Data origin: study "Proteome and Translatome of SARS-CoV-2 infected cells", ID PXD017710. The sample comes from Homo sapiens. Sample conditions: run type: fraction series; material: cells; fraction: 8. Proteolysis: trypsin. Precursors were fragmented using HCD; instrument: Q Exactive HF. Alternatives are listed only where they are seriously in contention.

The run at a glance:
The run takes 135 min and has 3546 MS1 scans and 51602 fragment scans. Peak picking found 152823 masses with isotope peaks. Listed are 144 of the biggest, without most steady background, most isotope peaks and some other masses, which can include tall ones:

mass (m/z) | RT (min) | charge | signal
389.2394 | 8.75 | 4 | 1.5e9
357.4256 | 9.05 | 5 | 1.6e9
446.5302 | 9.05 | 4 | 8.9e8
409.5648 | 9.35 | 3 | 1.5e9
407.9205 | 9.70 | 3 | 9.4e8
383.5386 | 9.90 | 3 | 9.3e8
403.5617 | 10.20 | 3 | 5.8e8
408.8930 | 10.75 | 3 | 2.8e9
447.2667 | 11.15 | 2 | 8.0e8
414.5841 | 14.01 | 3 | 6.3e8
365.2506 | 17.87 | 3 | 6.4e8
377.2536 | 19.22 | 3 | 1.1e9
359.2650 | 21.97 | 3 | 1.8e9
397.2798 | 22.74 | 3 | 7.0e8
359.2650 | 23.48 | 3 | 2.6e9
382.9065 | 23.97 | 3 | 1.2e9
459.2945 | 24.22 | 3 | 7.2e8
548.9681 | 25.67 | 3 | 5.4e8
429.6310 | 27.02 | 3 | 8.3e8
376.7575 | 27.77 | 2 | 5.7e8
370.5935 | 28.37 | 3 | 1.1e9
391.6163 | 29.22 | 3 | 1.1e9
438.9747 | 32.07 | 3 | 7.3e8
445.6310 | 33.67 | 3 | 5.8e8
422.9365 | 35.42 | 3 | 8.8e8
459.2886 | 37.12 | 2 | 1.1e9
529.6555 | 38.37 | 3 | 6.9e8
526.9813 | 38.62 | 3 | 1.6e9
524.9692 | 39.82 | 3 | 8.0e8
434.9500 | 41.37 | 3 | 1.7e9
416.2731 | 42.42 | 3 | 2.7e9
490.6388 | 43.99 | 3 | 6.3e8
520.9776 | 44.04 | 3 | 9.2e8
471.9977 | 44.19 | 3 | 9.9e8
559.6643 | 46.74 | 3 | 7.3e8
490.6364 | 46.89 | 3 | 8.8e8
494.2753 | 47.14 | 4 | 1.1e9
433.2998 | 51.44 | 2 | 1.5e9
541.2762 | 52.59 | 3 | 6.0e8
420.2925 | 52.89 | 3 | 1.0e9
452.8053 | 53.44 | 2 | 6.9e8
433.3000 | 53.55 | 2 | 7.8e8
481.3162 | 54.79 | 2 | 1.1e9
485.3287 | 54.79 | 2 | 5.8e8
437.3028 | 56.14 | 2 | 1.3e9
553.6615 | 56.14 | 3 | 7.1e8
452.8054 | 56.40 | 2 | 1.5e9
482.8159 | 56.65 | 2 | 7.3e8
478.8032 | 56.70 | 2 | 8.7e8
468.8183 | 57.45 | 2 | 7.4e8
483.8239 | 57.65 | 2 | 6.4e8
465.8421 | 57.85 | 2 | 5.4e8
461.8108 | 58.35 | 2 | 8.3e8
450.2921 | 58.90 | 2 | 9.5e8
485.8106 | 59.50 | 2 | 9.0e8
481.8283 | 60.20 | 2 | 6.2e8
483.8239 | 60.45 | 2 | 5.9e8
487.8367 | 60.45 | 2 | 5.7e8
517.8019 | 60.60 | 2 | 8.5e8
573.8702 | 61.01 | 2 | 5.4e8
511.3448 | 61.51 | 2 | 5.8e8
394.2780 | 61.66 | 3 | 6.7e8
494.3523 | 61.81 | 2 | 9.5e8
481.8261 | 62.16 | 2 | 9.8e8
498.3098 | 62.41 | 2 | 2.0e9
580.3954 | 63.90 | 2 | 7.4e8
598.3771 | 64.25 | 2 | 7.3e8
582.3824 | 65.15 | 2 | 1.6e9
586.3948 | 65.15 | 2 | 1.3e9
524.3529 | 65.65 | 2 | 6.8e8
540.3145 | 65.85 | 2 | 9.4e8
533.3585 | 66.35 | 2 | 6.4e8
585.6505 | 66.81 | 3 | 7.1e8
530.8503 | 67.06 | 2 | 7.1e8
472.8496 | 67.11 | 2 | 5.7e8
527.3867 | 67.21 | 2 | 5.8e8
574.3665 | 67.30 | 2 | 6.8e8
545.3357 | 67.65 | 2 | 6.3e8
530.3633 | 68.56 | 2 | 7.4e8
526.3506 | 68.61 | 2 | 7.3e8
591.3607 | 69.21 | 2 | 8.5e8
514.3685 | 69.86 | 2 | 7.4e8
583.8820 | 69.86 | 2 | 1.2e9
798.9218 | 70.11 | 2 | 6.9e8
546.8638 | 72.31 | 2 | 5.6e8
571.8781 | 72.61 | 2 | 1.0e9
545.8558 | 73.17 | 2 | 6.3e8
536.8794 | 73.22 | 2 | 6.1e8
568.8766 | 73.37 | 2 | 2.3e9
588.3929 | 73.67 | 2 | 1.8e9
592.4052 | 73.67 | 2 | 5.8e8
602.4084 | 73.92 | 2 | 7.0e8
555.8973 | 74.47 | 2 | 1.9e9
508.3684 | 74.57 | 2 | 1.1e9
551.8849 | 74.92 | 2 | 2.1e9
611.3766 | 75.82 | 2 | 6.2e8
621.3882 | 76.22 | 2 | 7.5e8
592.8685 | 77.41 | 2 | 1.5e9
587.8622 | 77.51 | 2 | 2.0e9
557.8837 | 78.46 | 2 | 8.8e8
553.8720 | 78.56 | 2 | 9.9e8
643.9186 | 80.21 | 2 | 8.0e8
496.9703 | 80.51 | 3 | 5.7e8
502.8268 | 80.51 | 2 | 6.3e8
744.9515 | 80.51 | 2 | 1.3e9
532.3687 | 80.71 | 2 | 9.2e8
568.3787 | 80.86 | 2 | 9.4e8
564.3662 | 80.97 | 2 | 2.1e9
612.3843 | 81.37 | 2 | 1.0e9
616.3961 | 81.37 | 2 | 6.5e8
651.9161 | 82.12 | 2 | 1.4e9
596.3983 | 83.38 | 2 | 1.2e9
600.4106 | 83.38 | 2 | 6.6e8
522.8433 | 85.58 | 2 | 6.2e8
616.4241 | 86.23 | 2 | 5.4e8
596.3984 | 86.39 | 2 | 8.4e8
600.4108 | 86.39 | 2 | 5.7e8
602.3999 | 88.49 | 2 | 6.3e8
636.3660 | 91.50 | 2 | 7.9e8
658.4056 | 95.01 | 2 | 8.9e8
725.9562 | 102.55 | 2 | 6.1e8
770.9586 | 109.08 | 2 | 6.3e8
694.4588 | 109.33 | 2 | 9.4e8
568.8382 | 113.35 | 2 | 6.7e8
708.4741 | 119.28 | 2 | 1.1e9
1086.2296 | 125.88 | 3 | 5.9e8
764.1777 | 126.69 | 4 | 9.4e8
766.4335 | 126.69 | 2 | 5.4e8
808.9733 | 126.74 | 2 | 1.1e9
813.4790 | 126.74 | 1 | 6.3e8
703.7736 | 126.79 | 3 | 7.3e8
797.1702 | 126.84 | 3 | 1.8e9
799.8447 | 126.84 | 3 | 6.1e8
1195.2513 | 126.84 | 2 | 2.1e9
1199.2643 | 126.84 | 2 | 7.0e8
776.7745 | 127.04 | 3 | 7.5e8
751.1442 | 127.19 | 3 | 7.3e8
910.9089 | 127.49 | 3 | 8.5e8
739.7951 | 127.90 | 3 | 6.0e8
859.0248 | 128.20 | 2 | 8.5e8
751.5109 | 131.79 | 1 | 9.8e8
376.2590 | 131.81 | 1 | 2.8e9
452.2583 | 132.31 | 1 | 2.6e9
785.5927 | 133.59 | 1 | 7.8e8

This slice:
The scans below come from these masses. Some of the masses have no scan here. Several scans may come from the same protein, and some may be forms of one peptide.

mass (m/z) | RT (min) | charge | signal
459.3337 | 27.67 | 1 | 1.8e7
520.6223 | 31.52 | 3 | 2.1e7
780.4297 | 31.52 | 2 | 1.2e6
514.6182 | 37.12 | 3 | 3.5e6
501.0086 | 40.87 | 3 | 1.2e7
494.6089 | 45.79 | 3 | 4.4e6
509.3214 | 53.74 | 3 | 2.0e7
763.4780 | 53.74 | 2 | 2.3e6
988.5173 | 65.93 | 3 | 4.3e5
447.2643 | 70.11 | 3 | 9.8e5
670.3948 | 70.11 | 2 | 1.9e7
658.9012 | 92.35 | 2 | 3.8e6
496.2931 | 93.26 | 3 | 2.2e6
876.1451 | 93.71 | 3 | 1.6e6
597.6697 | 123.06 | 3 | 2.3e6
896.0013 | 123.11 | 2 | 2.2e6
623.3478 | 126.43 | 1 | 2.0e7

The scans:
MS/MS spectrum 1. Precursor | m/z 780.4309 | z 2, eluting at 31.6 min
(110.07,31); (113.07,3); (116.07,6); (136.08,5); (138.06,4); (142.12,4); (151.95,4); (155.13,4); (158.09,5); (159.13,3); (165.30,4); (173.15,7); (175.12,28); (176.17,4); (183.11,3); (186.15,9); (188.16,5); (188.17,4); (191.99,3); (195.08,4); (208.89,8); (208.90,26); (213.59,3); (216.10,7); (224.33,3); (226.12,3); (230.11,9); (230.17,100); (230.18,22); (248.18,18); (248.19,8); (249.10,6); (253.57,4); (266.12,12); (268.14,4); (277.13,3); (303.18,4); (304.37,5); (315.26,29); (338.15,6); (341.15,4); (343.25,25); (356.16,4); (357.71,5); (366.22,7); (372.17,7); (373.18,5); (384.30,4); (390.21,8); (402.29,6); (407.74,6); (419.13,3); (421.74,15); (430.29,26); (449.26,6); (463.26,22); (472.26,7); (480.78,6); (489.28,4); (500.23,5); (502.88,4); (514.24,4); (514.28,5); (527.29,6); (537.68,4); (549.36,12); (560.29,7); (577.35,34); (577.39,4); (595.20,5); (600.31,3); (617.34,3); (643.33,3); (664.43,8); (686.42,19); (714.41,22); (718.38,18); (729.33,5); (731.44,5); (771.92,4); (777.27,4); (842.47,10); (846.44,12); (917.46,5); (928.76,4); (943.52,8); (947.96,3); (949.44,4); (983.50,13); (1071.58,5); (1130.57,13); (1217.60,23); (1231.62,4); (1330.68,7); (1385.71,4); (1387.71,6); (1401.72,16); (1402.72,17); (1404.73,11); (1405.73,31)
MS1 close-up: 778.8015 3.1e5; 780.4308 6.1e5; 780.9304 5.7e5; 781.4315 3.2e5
Peak labels: 175.12: y1+, 303.18: y2+, 390.21: y3+, 489.28: y4+, 617.34: y5+, 718.38: y6+, 846.44: y7+, 983.50: y8+, 1130.57: y9+, 1217.60: y10+, 343.25: b1+, 430.29: b2+, 577.35: b3+, 714.41: b4+, 842.47: b5+, 421.74: b5++, 943.52: b6+, 472.26: b6++, 1071.58: b7+, 158.09: y1-NH3+, 373.18: y3-NH3+, 600.31: y5-NH3+, 463.26: b6-H2O++, 527.29: b7-H2O++, 315.26: a1+, 402.29: a2+, 549.36: a3+, 686.42: a4+, 771.92: precursor-NH3++, 216.10: int. SQ, 230.11: int. QT, 266.12: int. HQ, 372.17: int. SFH, 500.23: int. SFHQ, 514.24: int. FHQT, 110.07: imm H, 230.17: cleaved tag
Candidate: (+229.16)-LSFHQTQVSQR
Posterior probability: 0.99
Runners-up: -

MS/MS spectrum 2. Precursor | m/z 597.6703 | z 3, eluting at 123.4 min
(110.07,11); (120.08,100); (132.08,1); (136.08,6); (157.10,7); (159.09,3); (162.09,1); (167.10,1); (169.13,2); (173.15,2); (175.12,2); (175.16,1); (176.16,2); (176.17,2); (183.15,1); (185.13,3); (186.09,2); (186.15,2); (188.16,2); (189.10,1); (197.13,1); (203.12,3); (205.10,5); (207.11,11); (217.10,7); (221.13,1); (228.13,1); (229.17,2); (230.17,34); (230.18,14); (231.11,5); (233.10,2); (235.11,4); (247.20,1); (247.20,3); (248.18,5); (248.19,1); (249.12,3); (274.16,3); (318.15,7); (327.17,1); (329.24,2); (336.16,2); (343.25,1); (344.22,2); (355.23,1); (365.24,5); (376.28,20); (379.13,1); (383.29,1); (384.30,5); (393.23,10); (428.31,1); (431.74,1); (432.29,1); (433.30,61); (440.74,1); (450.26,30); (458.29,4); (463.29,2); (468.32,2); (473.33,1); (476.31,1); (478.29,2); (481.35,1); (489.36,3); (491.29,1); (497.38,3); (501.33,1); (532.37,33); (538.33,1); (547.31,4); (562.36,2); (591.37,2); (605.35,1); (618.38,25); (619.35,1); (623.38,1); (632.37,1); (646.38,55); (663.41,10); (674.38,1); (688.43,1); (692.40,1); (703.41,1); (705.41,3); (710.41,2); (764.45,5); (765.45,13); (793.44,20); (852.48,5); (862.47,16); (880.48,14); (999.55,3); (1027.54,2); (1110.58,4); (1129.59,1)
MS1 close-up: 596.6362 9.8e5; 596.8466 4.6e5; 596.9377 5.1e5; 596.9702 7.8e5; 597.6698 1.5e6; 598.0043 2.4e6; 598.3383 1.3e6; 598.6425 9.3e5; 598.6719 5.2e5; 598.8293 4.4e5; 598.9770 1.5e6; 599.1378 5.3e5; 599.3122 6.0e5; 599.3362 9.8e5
Peak labels: 376.28: y1+, 433.30: y2+, 532.37: y3+, 663.41: y4+, 764.45: y5+, 393.23: b1+, 450.26: b2+, 547.31: b3+, 646.38: b4+, 793.44: b5+, 880.48: b6+, 1027.54: b7+, 862.47: b6-H2O+, 1110.58: b8-H2O+, 365.24: a1+, 618.38: a4+, 765.45: a5+, 852.48: a6+, 999.55: a7+, 157.10: int. VG, 169.13: int. PV-CO, 197.13: int. PV, 205.10: int. TM-CO, 207.11: int. FS-CO, 217.10: int. FS-H2O, 221.13: int. FT-CO, 231.11: int. FT-H2O, 233.10: int. TM, 235.11: int. FS, 249.12: int. FT, 318.15: int. SFT-H2O, 336.16: int. SFT, 120.08: imm F, 136.08: imm Y, 230.17: cleaved tag
Candidate: (+229.16)-YGPVFSFTMVGK(+229.16)
Posterior probability: 0.99
Runners-up: -

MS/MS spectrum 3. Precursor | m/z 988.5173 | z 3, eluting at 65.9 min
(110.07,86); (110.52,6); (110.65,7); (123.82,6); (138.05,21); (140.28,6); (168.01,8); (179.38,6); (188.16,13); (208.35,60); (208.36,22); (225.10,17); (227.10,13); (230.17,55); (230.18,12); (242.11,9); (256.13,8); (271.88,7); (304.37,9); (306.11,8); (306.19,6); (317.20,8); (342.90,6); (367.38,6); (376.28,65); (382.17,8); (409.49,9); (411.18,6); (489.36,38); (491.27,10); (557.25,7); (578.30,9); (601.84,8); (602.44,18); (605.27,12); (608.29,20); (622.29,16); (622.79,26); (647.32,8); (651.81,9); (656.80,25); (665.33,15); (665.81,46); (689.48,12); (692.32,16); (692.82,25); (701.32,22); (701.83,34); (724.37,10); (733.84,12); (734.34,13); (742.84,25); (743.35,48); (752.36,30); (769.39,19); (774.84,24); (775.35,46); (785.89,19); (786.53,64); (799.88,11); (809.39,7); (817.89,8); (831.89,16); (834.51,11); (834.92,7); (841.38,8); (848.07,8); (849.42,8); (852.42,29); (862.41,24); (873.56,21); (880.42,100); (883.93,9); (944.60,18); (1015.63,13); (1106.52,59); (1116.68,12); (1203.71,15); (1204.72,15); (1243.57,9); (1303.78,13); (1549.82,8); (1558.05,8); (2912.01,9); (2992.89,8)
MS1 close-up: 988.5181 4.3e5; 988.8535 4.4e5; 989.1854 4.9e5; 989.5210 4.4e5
Peak labels: 376.28: y1+, 489.36: y2+, 602.44: y3+, 689.48: y4+, 786.53: y5+, 873.56: y6+, 944.60: y7+, 1015.63: y8+, 1116.68: y9+, 1203.71: y10+, 317.20: b1+, 491.27: b3+, 578.30: b4+, 665.33: b5+, 752.36: b6+, 880.42: b7+, 1106.52: b9+, 1243.57: b10+, 622.29: b10++, 665.81: b11++, 701.32: b12++, 774.84: b13++, 647.32: b5-H2O+, 862.41: b7-H2O+, 656.80: b11-H2O++, 692.32: b12-H2O++, 724.37: a6+, 852.42: a7+, 225.10: int. HS, 227.10: int. PE, 256.13: int. ASP, 306.11: int. SAM(+15.99), 110.07: imm H, 230.17: cleaved tag, 692.82: b12-H2O++ M+1, 701.83: b12++ M+1, 1204.72: y10+ M+1
Candidate: (+229.16)-SSSSSSQPEHSAM(+15.99)LVSTAASPSLIK(+229.16)
Posterior probability: 0.99
Runners-up: -

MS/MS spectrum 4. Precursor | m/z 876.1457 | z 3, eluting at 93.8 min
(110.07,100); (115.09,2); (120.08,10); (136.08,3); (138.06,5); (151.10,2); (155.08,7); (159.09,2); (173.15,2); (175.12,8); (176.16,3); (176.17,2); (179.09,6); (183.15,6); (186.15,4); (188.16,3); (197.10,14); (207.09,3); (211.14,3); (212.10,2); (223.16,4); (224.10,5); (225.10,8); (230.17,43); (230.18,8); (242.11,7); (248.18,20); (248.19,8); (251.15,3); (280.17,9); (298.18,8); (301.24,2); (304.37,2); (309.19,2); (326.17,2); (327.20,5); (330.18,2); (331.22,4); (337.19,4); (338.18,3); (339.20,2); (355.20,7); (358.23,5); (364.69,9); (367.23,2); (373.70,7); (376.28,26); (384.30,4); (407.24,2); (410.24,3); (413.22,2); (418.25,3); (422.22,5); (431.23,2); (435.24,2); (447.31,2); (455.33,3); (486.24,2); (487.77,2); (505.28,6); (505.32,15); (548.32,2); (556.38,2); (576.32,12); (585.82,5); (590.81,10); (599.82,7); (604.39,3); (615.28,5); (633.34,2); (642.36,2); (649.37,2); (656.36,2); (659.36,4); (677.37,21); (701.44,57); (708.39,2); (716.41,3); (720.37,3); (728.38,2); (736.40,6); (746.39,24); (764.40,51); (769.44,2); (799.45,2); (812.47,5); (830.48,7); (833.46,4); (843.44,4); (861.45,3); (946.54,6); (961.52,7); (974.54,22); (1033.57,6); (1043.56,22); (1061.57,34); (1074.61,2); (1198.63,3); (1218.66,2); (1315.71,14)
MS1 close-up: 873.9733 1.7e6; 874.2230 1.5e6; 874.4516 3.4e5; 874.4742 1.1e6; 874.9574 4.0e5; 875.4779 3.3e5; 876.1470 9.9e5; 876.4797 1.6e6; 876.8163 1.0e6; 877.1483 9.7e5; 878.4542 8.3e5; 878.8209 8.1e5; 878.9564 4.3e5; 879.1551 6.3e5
Peak labels: 376.28: y1+, 505.32: y2+, 604.39: y3+, 701.44: y4+, 830.48: y5+, 961.52: y6+, 1074.61: y7+, 1218.66: y9+, 1315.71: y10+, 331.22: b1+, 418.25: b2+, 505.28: b3+, 576.32: b4+, 677.37: b5+, 764.40: b6+, 861.45: b7+, 974.54: b8+, 1061.57: b9+, 1198.63: b10+, 599.82: b10++, 656.36: b11++, 833.46: b15++, 812.47: y5-H2O+, 659.36: b5-H2O+, 746.39: b6-H2O+, 843.44: b7-H2O+, 1043.56: b9-H2O+, 590.81: b10-H2O++, 548.32: a4+, 649.37: a5+, 736.40: a6+, 946.54: a8+, 1033.57: a9+, 155.08: int. PG, 183.15: int. PI-CO, 197.10: int. SH-CO, 207.09: int. SH-H2O, 211.14: int. PI, 223.16: int. HL-CO, 224.10: int. PGS-H2O, 225.10: int. SH, 242.11: int. PGS, 251.15: int. HL, 280.17: int. SPI-H2O, 298.18: int. SPI, 326.17: int. EPV, 338.18: int. ISH, 355.20: int. LPGS, 435.24: int. PISH, 486.24: int. PGSLM, 615.28: int. PGSLME, 110.07: imm H, 230.17: cleaved tag
Candidate: (+229.16)-TSSATSPISHLPGSLMEPVEK(+229.16)
Posterior probability: 0.99
Runners-up: -

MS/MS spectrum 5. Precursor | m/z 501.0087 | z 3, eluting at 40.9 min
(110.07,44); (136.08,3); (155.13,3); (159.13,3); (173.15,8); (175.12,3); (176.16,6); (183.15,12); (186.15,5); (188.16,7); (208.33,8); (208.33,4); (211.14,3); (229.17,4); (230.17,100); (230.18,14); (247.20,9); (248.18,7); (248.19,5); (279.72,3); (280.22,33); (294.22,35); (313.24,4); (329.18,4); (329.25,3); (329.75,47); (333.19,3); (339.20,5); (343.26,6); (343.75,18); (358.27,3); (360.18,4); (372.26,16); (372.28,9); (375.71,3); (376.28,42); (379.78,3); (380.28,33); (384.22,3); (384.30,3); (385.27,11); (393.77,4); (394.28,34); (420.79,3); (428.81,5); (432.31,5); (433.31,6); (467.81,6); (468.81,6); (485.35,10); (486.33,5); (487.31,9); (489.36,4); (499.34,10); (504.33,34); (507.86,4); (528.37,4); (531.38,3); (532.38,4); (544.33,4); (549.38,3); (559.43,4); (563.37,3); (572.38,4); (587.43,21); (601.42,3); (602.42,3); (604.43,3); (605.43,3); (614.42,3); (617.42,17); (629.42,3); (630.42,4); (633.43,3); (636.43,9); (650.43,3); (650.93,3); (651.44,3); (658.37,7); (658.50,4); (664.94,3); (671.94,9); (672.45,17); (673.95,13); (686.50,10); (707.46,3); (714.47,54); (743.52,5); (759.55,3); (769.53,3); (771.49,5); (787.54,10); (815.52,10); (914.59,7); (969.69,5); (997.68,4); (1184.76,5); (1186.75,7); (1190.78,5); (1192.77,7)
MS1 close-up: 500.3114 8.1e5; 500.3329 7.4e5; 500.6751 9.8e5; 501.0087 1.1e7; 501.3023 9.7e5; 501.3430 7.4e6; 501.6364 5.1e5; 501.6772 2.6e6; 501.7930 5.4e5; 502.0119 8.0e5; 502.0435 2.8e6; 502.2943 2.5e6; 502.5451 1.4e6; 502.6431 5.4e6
Peak labels: 376.28: y1+, 504.33: y2+, 617.42: y3+, 714.47: y4+, 815.52: y5+, 914.59: y6+, 587.43: b1+, 294.22: b1++, 686.50: b2+, 343.75: b2++, 787.54: b3+, 394.28: b3++, 997.68: b5+, 499.34: b5++, 563.37: b6++, 358.27: y1-H2O+, 487.31: y2-NH3+, 769.53: b3-H2O+, 385.27: b3-H2O++, 559.43: a1+, 658.50: a2+, 759.55: a3+, 969.69: a5+, 339.20: int. PLQ, 230.17: cleaved tag
Candidate: (+229.16)-K(+229.16)VTPLQK(+229.16)
Posterior probability: 0.99
Runners-up: -

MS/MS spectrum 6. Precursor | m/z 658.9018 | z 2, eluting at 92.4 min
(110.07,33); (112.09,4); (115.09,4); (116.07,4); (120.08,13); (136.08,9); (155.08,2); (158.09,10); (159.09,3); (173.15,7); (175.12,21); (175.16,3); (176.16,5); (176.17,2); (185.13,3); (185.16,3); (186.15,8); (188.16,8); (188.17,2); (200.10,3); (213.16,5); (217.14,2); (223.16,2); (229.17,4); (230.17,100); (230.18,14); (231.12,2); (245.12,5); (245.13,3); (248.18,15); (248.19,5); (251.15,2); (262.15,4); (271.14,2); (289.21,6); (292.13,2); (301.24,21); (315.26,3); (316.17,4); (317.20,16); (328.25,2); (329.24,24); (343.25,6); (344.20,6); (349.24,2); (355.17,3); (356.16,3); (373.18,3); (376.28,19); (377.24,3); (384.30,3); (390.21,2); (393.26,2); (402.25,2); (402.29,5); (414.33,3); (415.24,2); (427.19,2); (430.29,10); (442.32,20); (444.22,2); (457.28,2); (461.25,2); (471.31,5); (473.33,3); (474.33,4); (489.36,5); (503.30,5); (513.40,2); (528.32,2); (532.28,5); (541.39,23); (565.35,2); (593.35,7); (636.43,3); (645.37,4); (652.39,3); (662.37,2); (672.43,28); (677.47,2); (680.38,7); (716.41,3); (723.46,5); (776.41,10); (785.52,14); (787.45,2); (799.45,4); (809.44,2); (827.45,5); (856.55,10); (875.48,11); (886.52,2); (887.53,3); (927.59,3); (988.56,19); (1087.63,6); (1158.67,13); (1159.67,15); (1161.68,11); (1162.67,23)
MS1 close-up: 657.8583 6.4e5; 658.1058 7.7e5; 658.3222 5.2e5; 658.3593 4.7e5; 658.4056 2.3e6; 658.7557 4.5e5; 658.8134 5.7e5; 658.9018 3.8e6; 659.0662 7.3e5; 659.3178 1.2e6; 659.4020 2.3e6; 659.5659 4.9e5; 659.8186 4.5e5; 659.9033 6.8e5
Peak labels: 175.12: y1+, 262.15: y2+, 390.21: y3+, 461.25: y4+, 532.28: y5+, 645.37: y6+, 776.41: y7+, 875.48: y8+, 988.56: y9+, 329.24: b1+, 442.32: b2+, 541.39: b3+, 672.43: b4+, 785.52: b5+, 856.55: b6+, 927.59: b7+, 158.09: y1-NH3+, 245.12: y2-NH3+, 373.18: y3-NH3+, 444.22: y4-NH3+, 301.24: a1+, 414.33: a2+, 513.40: a3+, 271.14: int. AAQ, 316.17: int. MLA, 344.20: int. LVM, 415.24: int. VMLA, 457.28: int. LVML, 112.09: imm R-NH3, 230.17: cleaved tag
Candidate: (+229.16)-VLVMLAAQSR
Posterior probability: 0.99
Runners-up: -

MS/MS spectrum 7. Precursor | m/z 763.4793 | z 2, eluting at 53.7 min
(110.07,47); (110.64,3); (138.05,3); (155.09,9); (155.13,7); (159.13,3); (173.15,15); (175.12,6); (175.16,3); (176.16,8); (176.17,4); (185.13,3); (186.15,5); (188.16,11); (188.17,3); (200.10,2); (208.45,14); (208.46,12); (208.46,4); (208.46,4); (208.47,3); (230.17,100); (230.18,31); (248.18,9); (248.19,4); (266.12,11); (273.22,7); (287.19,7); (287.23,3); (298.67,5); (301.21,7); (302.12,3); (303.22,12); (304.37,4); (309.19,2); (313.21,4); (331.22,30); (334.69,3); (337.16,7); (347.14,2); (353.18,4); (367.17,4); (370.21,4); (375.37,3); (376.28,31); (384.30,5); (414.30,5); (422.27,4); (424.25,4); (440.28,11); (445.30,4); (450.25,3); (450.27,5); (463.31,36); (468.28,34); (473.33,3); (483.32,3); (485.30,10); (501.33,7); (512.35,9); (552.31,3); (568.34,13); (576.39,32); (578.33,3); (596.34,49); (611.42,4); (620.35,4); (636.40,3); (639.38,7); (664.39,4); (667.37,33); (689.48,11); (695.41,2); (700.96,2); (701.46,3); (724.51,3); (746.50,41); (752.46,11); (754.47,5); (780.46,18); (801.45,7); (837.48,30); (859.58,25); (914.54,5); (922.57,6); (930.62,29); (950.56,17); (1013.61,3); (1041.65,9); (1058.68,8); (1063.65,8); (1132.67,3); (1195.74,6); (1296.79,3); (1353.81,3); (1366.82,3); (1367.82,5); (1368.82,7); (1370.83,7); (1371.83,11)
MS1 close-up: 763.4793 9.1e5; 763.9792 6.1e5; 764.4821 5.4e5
Peak labels: 376.28: y1+, 463.31: y2+, 576.39: y3+, 689.48: y4+, 746.50: y5+, 859.58: y6+, 930.62: y7+, 1058.68: y8+, 1195.74: y9+, 331.22: b1+, 468.28: b2+, 596.34: b3+, 667.37: b4+, 780.46: b5+, 837.48: b6+, 950.56: b7+, 1063.65: b8+, 445.30: y2-H2O+, 1041.65: y8-NH3+, 450.27: b2-H2O+, 578.33: b3-H2O+, 1132.67: b9-H2O+, 303.22: a1+, 440.28: a2+, 568.34: a3+, 639.38: a4+, 752.46: a5+, 922.57: a7+, 754.47: precursor-H2O++, 185.13: int. AL, 200.10: int. QA, 266.12: int. HQ, 337.16: int. HQA, 370.21: int. QALG, 450.25: int. HQAL, 110.07: imm H, 230.17: cleaved tag
Candidate: (+229.16)-THQALGILSK(+229.16)
Posterior probability: 0.99
Runners-up: -

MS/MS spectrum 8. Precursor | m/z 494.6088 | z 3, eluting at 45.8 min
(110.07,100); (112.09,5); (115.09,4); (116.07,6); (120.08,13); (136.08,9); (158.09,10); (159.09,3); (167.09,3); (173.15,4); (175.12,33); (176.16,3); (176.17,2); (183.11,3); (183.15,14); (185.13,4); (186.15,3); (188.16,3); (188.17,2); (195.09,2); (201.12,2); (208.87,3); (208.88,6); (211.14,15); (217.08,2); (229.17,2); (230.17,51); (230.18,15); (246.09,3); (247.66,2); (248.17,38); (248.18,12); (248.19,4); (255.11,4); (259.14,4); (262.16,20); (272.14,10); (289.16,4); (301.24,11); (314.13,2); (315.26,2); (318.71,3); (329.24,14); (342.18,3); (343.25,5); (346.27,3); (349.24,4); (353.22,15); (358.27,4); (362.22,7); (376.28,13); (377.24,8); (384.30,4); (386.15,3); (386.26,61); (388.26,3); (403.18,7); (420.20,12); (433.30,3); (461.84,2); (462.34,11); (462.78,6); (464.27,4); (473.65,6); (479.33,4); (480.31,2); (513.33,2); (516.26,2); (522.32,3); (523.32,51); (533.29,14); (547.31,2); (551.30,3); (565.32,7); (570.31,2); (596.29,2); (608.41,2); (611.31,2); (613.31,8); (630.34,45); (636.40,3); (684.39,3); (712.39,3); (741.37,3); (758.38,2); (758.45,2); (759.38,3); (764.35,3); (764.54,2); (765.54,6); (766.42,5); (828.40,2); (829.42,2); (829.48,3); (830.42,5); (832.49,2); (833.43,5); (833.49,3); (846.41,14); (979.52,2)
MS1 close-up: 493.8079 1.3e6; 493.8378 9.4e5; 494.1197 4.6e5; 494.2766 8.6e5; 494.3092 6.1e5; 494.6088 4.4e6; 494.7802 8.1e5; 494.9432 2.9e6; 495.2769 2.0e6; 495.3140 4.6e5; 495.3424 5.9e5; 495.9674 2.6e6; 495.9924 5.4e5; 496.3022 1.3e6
Peak labels: 175.12: y1+, 289.16: y2+, 420.20: y3+, 533.29: y4+, 630.34: y5+, 759.38: y6+, 846.41: y7+, 329.24: b1+, 386.26: b2+, 523.32: b3+, 262.16: b3++, 636.40: b4+, 318.71: b4++, 362.22: b5++, 158.09: y1-NH3+, 272.14: y2-NH3+, 403.18: y3-NH3+, 516.26: y4-NH3+, 613.31: y5-NH3+, 741.37: y6-H2O+, 828.40: y7-H2O+, 353.22: b5-H2O++, 301.24: a1+, 358.27: a2+, 608.41: a4+, 167.09: int. GH-CO, 183.11: int. LS-H2O, 183.15: int. PL-CO, 195.09: int. GH, 201.12: int. LS, 211.14: int. PL, 217.08: int. SE, 246.09: int. MN, 314.13: int. SEP, 342.18: int. PLM, 110.07: imm H, 112.09: imm R-NH3, 230.17: cleaved tag
Candidate: (+229.16)-VGHLSEPLMNR
Posterior probability: 0.99
Runners-up: -

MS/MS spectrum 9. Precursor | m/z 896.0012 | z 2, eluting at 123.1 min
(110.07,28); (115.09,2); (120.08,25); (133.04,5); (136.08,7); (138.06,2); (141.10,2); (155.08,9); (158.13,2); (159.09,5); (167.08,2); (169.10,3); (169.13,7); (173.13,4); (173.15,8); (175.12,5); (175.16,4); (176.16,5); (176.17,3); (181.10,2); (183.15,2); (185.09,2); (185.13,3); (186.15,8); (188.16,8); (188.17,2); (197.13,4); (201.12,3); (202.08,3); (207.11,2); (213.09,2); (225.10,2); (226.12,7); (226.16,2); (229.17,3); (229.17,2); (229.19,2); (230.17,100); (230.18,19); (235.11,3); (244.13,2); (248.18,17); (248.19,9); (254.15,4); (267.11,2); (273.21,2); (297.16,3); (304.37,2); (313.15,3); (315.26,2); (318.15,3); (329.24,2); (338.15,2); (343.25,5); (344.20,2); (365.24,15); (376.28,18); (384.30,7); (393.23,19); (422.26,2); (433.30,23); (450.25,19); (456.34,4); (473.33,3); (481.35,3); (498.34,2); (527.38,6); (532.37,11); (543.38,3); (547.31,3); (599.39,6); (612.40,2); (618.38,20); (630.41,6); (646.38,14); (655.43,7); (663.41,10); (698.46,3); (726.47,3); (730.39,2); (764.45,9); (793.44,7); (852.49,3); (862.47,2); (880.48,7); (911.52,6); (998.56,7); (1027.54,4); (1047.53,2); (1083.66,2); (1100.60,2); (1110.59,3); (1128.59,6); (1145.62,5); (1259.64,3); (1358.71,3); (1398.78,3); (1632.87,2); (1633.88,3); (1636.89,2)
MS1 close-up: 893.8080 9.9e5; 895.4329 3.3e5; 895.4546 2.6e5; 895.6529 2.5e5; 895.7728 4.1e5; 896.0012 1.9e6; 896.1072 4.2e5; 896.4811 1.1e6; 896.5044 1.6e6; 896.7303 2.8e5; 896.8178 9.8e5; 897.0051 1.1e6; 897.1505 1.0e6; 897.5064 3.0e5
The same neutral mass as scan 2, in a different charge state and at about the same time. Shared peaks include scan 2's b5+, b6+, b7+, y1+, y2+, y3+, y4+ and y5+.
Peak labels: 376.28: y1+, 433.30: y2+, 532.37: y3+, 663.41: y4+, 764.45: y5+, 911.52: y6+, 998.56: y7+, 1145.62: y8+, 1398.78: y11+, 393.23: b1+, 450.25: b2+, 547.31: b3+, 646.38: b4+, 793.44: b5+, 880.48: b6+, 1027.54: b7+, 1128.59: b8+, 1259.64: b9+, 1358.71: b10+, 862.47: b6-H2O+, 1110.59: b8-H2O+, 365.24: a1+, 422.26: a2+, 618.38: a4+, 852.49: a6+, 1100.60: a8+, 254.15: int. GPV, 344.20: int. PVF, 120.08: imm F, 136.08: imm Y, 230.17: cleaved tag
Candidate: (+229.16)-YGPVFSFTMVGK(+229.16)
Posterior probability: 0.99
Runners-up: -

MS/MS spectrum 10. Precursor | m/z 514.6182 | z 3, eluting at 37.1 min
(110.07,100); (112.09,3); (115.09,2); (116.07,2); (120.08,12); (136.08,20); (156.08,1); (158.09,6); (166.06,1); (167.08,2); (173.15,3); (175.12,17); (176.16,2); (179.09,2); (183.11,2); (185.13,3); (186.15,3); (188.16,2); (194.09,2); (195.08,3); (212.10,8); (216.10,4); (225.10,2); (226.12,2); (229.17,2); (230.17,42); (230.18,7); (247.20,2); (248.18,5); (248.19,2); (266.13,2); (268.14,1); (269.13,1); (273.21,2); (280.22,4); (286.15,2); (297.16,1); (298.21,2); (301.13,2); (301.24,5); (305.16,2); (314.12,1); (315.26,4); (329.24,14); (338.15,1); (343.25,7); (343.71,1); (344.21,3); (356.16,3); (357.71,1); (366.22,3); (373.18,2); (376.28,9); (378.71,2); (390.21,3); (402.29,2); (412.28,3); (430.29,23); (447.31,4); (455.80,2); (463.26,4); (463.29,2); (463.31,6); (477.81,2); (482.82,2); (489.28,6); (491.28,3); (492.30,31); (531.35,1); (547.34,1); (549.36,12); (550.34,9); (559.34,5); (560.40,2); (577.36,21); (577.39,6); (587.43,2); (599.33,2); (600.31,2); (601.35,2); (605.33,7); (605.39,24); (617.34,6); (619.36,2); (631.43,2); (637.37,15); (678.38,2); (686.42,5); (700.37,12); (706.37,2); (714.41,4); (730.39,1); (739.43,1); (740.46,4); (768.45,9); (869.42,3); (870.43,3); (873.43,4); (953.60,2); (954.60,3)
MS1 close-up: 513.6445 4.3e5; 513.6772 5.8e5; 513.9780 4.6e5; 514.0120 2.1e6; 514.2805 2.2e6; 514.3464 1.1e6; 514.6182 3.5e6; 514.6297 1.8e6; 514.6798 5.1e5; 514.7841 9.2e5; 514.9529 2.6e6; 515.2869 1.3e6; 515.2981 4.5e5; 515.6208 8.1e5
Compared with scan 1, this peptide measures about 18.01 Da lighter. Recurring here: that scan's b1+, b2+, b3+, b4+, y1+, y3+, y4+ and y5+. Shifted by that mass, divided by the ion's charge: scan 1's b6++ to 463.26, y6+ to 700.37.
Peak labels: 175.12: y1+, 390.21: y3+, 489.28: y4+, 617.34: y5+, 700.37: y6+, 343.25: b1+, 430.29: b2+, 577.36: b3+, 714.41: b4+, 357.71: b4++, 463.26: b6++, 158.09: y1-NH3+, 286.15: y2-NH3+, 373.18: y3-NH3+, 599.33: y5-H2O+, 412.28: b2-H2O+, 559.34: b3-H2O+, 315.26: a1+, 402.29: a2+, 549.36: a3+, 686.42: a4+, 194.09: int. QT(-18.01)-H2O, 212.10: int. QT(-18.01), 216.10: int. SQ, 266.13: int. HQ, 110.07: imm H, 112.09: imm R-NH3, 120.08: imm F, 230.17: cleaved tag
Candidate: (+229.16)-LSFHQT(-18.01)QVSQR
Posterior probability: 0.90
Runners-up: -

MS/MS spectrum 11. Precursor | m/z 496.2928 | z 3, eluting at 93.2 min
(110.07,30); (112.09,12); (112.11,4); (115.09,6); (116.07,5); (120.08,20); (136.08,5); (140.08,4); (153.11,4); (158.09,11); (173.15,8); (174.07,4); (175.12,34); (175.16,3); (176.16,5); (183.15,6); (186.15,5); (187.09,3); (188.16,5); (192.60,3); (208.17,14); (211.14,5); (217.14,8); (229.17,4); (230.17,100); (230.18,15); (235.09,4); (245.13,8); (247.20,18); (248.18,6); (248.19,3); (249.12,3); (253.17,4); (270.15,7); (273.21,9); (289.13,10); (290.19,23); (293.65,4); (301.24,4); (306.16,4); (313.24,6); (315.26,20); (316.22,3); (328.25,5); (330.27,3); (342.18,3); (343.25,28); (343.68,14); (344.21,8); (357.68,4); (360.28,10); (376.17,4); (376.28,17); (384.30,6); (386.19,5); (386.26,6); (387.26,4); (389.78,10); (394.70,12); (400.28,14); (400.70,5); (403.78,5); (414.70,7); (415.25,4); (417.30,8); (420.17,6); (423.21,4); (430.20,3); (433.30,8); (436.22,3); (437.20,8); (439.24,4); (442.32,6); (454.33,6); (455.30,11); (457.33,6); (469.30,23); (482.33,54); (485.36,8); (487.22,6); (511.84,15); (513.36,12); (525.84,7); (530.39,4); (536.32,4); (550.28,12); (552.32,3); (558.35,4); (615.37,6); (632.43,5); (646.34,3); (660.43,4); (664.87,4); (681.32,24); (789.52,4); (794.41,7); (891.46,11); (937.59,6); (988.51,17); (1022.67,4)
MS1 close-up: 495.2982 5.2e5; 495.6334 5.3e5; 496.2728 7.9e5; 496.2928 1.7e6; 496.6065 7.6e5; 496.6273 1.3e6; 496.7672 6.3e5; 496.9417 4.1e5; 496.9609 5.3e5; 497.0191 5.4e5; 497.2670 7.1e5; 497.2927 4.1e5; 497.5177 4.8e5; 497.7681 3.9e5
Peak labels: 175.12: y1+, 306.16: y2+, 437.20: y3+, 550.28: y4+, 681.32: y5+, 794.41: y6+, 891.46: y7+, 988.51: y8+, 343.25: b1+, 403.78: b5++, 937.59: b6+, 469.30: b6++, 525.84: b7++, 158.09: y1-NH3+, 289.13: y2-NH3+, 420.17: y3-NH3+, 482.33: b2-NH3+, 290.19: b3-NH3++, 789.52: b5-NH3+, 315.26: a1+, 342.18: int. PIM, 376.17: int. MIM, 439.24: int. PPIM, 552.32: int. PPIMI, 112.09: imm R-NH3, 230.17: cleaved tag
Candidate: (+229.16)-LRPPIMIMMR
Posterior probability: 0.99
Runners-up: -

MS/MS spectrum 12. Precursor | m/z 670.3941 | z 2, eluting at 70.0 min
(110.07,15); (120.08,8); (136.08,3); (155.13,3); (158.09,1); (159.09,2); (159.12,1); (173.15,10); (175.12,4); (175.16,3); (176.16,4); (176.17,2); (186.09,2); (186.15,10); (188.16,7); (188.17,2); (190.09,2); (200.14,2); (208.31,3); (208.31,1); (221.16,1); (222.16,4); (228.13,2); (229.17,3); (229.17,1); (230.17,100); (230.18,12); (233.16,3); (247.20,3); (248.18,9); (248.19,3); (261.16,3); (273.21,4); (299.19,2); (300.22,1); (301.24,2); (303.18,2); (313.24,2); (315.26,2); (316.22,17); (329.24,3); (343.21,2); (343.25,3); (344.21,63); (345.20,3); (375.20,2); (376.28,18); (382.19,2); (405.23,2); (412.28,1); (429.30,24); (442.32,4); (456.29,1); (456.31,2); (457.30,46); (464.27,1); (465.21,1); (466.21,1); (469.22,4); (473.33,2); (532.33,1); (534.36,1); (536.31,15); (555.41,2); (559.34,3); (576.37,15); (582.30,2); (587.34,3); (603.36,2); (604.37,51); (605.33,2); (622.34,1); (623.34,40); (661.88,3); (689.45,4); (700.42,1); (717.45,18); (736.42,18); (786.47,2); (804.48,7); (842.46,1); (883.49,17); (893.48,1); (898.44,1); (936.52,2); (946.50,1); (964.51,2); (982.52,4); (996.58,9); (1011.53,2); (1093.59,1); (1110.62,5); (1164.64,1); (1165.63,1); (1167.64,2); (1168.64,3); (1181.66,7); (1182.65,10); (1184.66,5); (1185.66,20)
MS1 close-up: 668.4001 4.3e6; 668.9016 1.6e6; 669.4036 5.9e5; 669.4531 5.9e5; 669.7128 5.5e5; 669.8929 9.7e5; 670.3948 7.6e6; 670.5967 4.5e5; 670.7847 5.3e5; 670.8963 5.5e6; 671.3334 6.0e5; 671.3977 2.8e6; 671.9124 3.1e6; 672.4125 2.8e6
Peak labels: 376.28: y1+, 536.31: y2+, 623.34: y3+, 736.42: y4+, 883.49: y5+, 996.58: y6+, 344.21: b1+, 457.30: b2+, 604.37: b3+, 717.45: b4+, 804.48: b5+, 964.51: b6+, 605.33: y3-H2O+, 587.34: b3-NH3+, 700.42: b4-NH3+, 786.47: b5-H2O+, 946.50: b6-H2O+, 316.22: a1+, 429.30: a2+, 576.37: a3+, 689.45: a4+, 936.52: a6+, 661.88: precursor-NH3++, 233.16: int. LF-CO, 261.16: int. LF, 120.08: imm F, 230.17: cleaved tag
Candidate: (+229.16)-NLFISC(+57.02)K(+229.16)
Posterior probability: 0.99
Runners-up: -

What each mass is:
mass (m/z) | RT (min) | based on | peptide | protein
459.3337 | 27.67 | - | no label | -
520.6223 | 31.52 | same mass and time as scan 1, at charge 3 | (+229.16)-LSFHQTQVSQR | TBRG4
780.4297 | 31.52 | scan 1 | (+229.16)-LSFHQTQVSQR | TBRG4
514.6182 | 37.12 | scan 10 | (+229.16)-LSFHQT(-18.01)QVSQR | TBRG4
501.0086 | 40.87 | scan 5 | (+229.16)-K(+229.16)VTPLQK(+229.16) | TBRG4
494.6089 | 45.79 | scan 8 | (+229.16)-VGHLSEPLMNR | TBRG4
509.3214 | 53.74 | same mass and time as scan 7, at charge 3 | (+229.16)-THQALGILSK(+229.16) | TMPO
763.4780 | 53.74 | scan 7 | (+229.16)-THQALGILSK(+229.16) | TMPO
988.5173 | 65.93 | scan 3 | (+229.16)-SSSSSSQPEHSAM(+15.99)LVSTAASPSLIK(+229.16) | TMPO
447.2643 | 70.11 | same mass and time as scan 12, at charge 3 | (+229.16)-NLFISC(+57.02)K(+229.16) | TMPO
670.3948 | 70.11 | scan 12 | (+229.16)-NLFISC(+57.02)K(+229.16) | TMPO
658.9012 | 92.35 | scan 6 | (+229.16)-VLVMLAAQSR | TBRG4
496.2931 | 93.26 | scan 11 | (+229.16)-LRPPIMIMMR | CYP51A1
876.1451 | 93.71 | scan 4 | (+229.16)-TSSATSPISHLPGSLMEPVEK(+229.16) | TBRG4
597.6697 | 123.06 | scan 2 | (+229.16)-YGPVFSFTMVGK(+229.16) | CYP51A1
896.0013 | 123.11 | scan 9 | (+229.16)-YGPVFSFTMVGK(+229.16) | CYP51A1
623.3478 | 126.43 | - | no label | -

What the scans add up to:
- Scans 1, 4, 5, 6, 8 and 10: 5 peptides of FAST kinase domain-containing protein 4 (TBRG4, Q969Z0). These scans cover residues 40-60, 231-241, 261-270, 305-315 and 488-494 of its 631 residues.
- Scans 2, 9 and 11: 2 peptides of Lanosterol 14-alpha demethylase (CYP51A1, Q16850). These scans cover residues 98-109 and 379-388 of its 509 residues.
- Scans 3, 7 and 12: 3 peptides of Lamina-associated polypeptide 2, isoform alpha (TMPO, P42166). These scans cover residues 275-281, 291-315 and 611-620 of its 694 residues.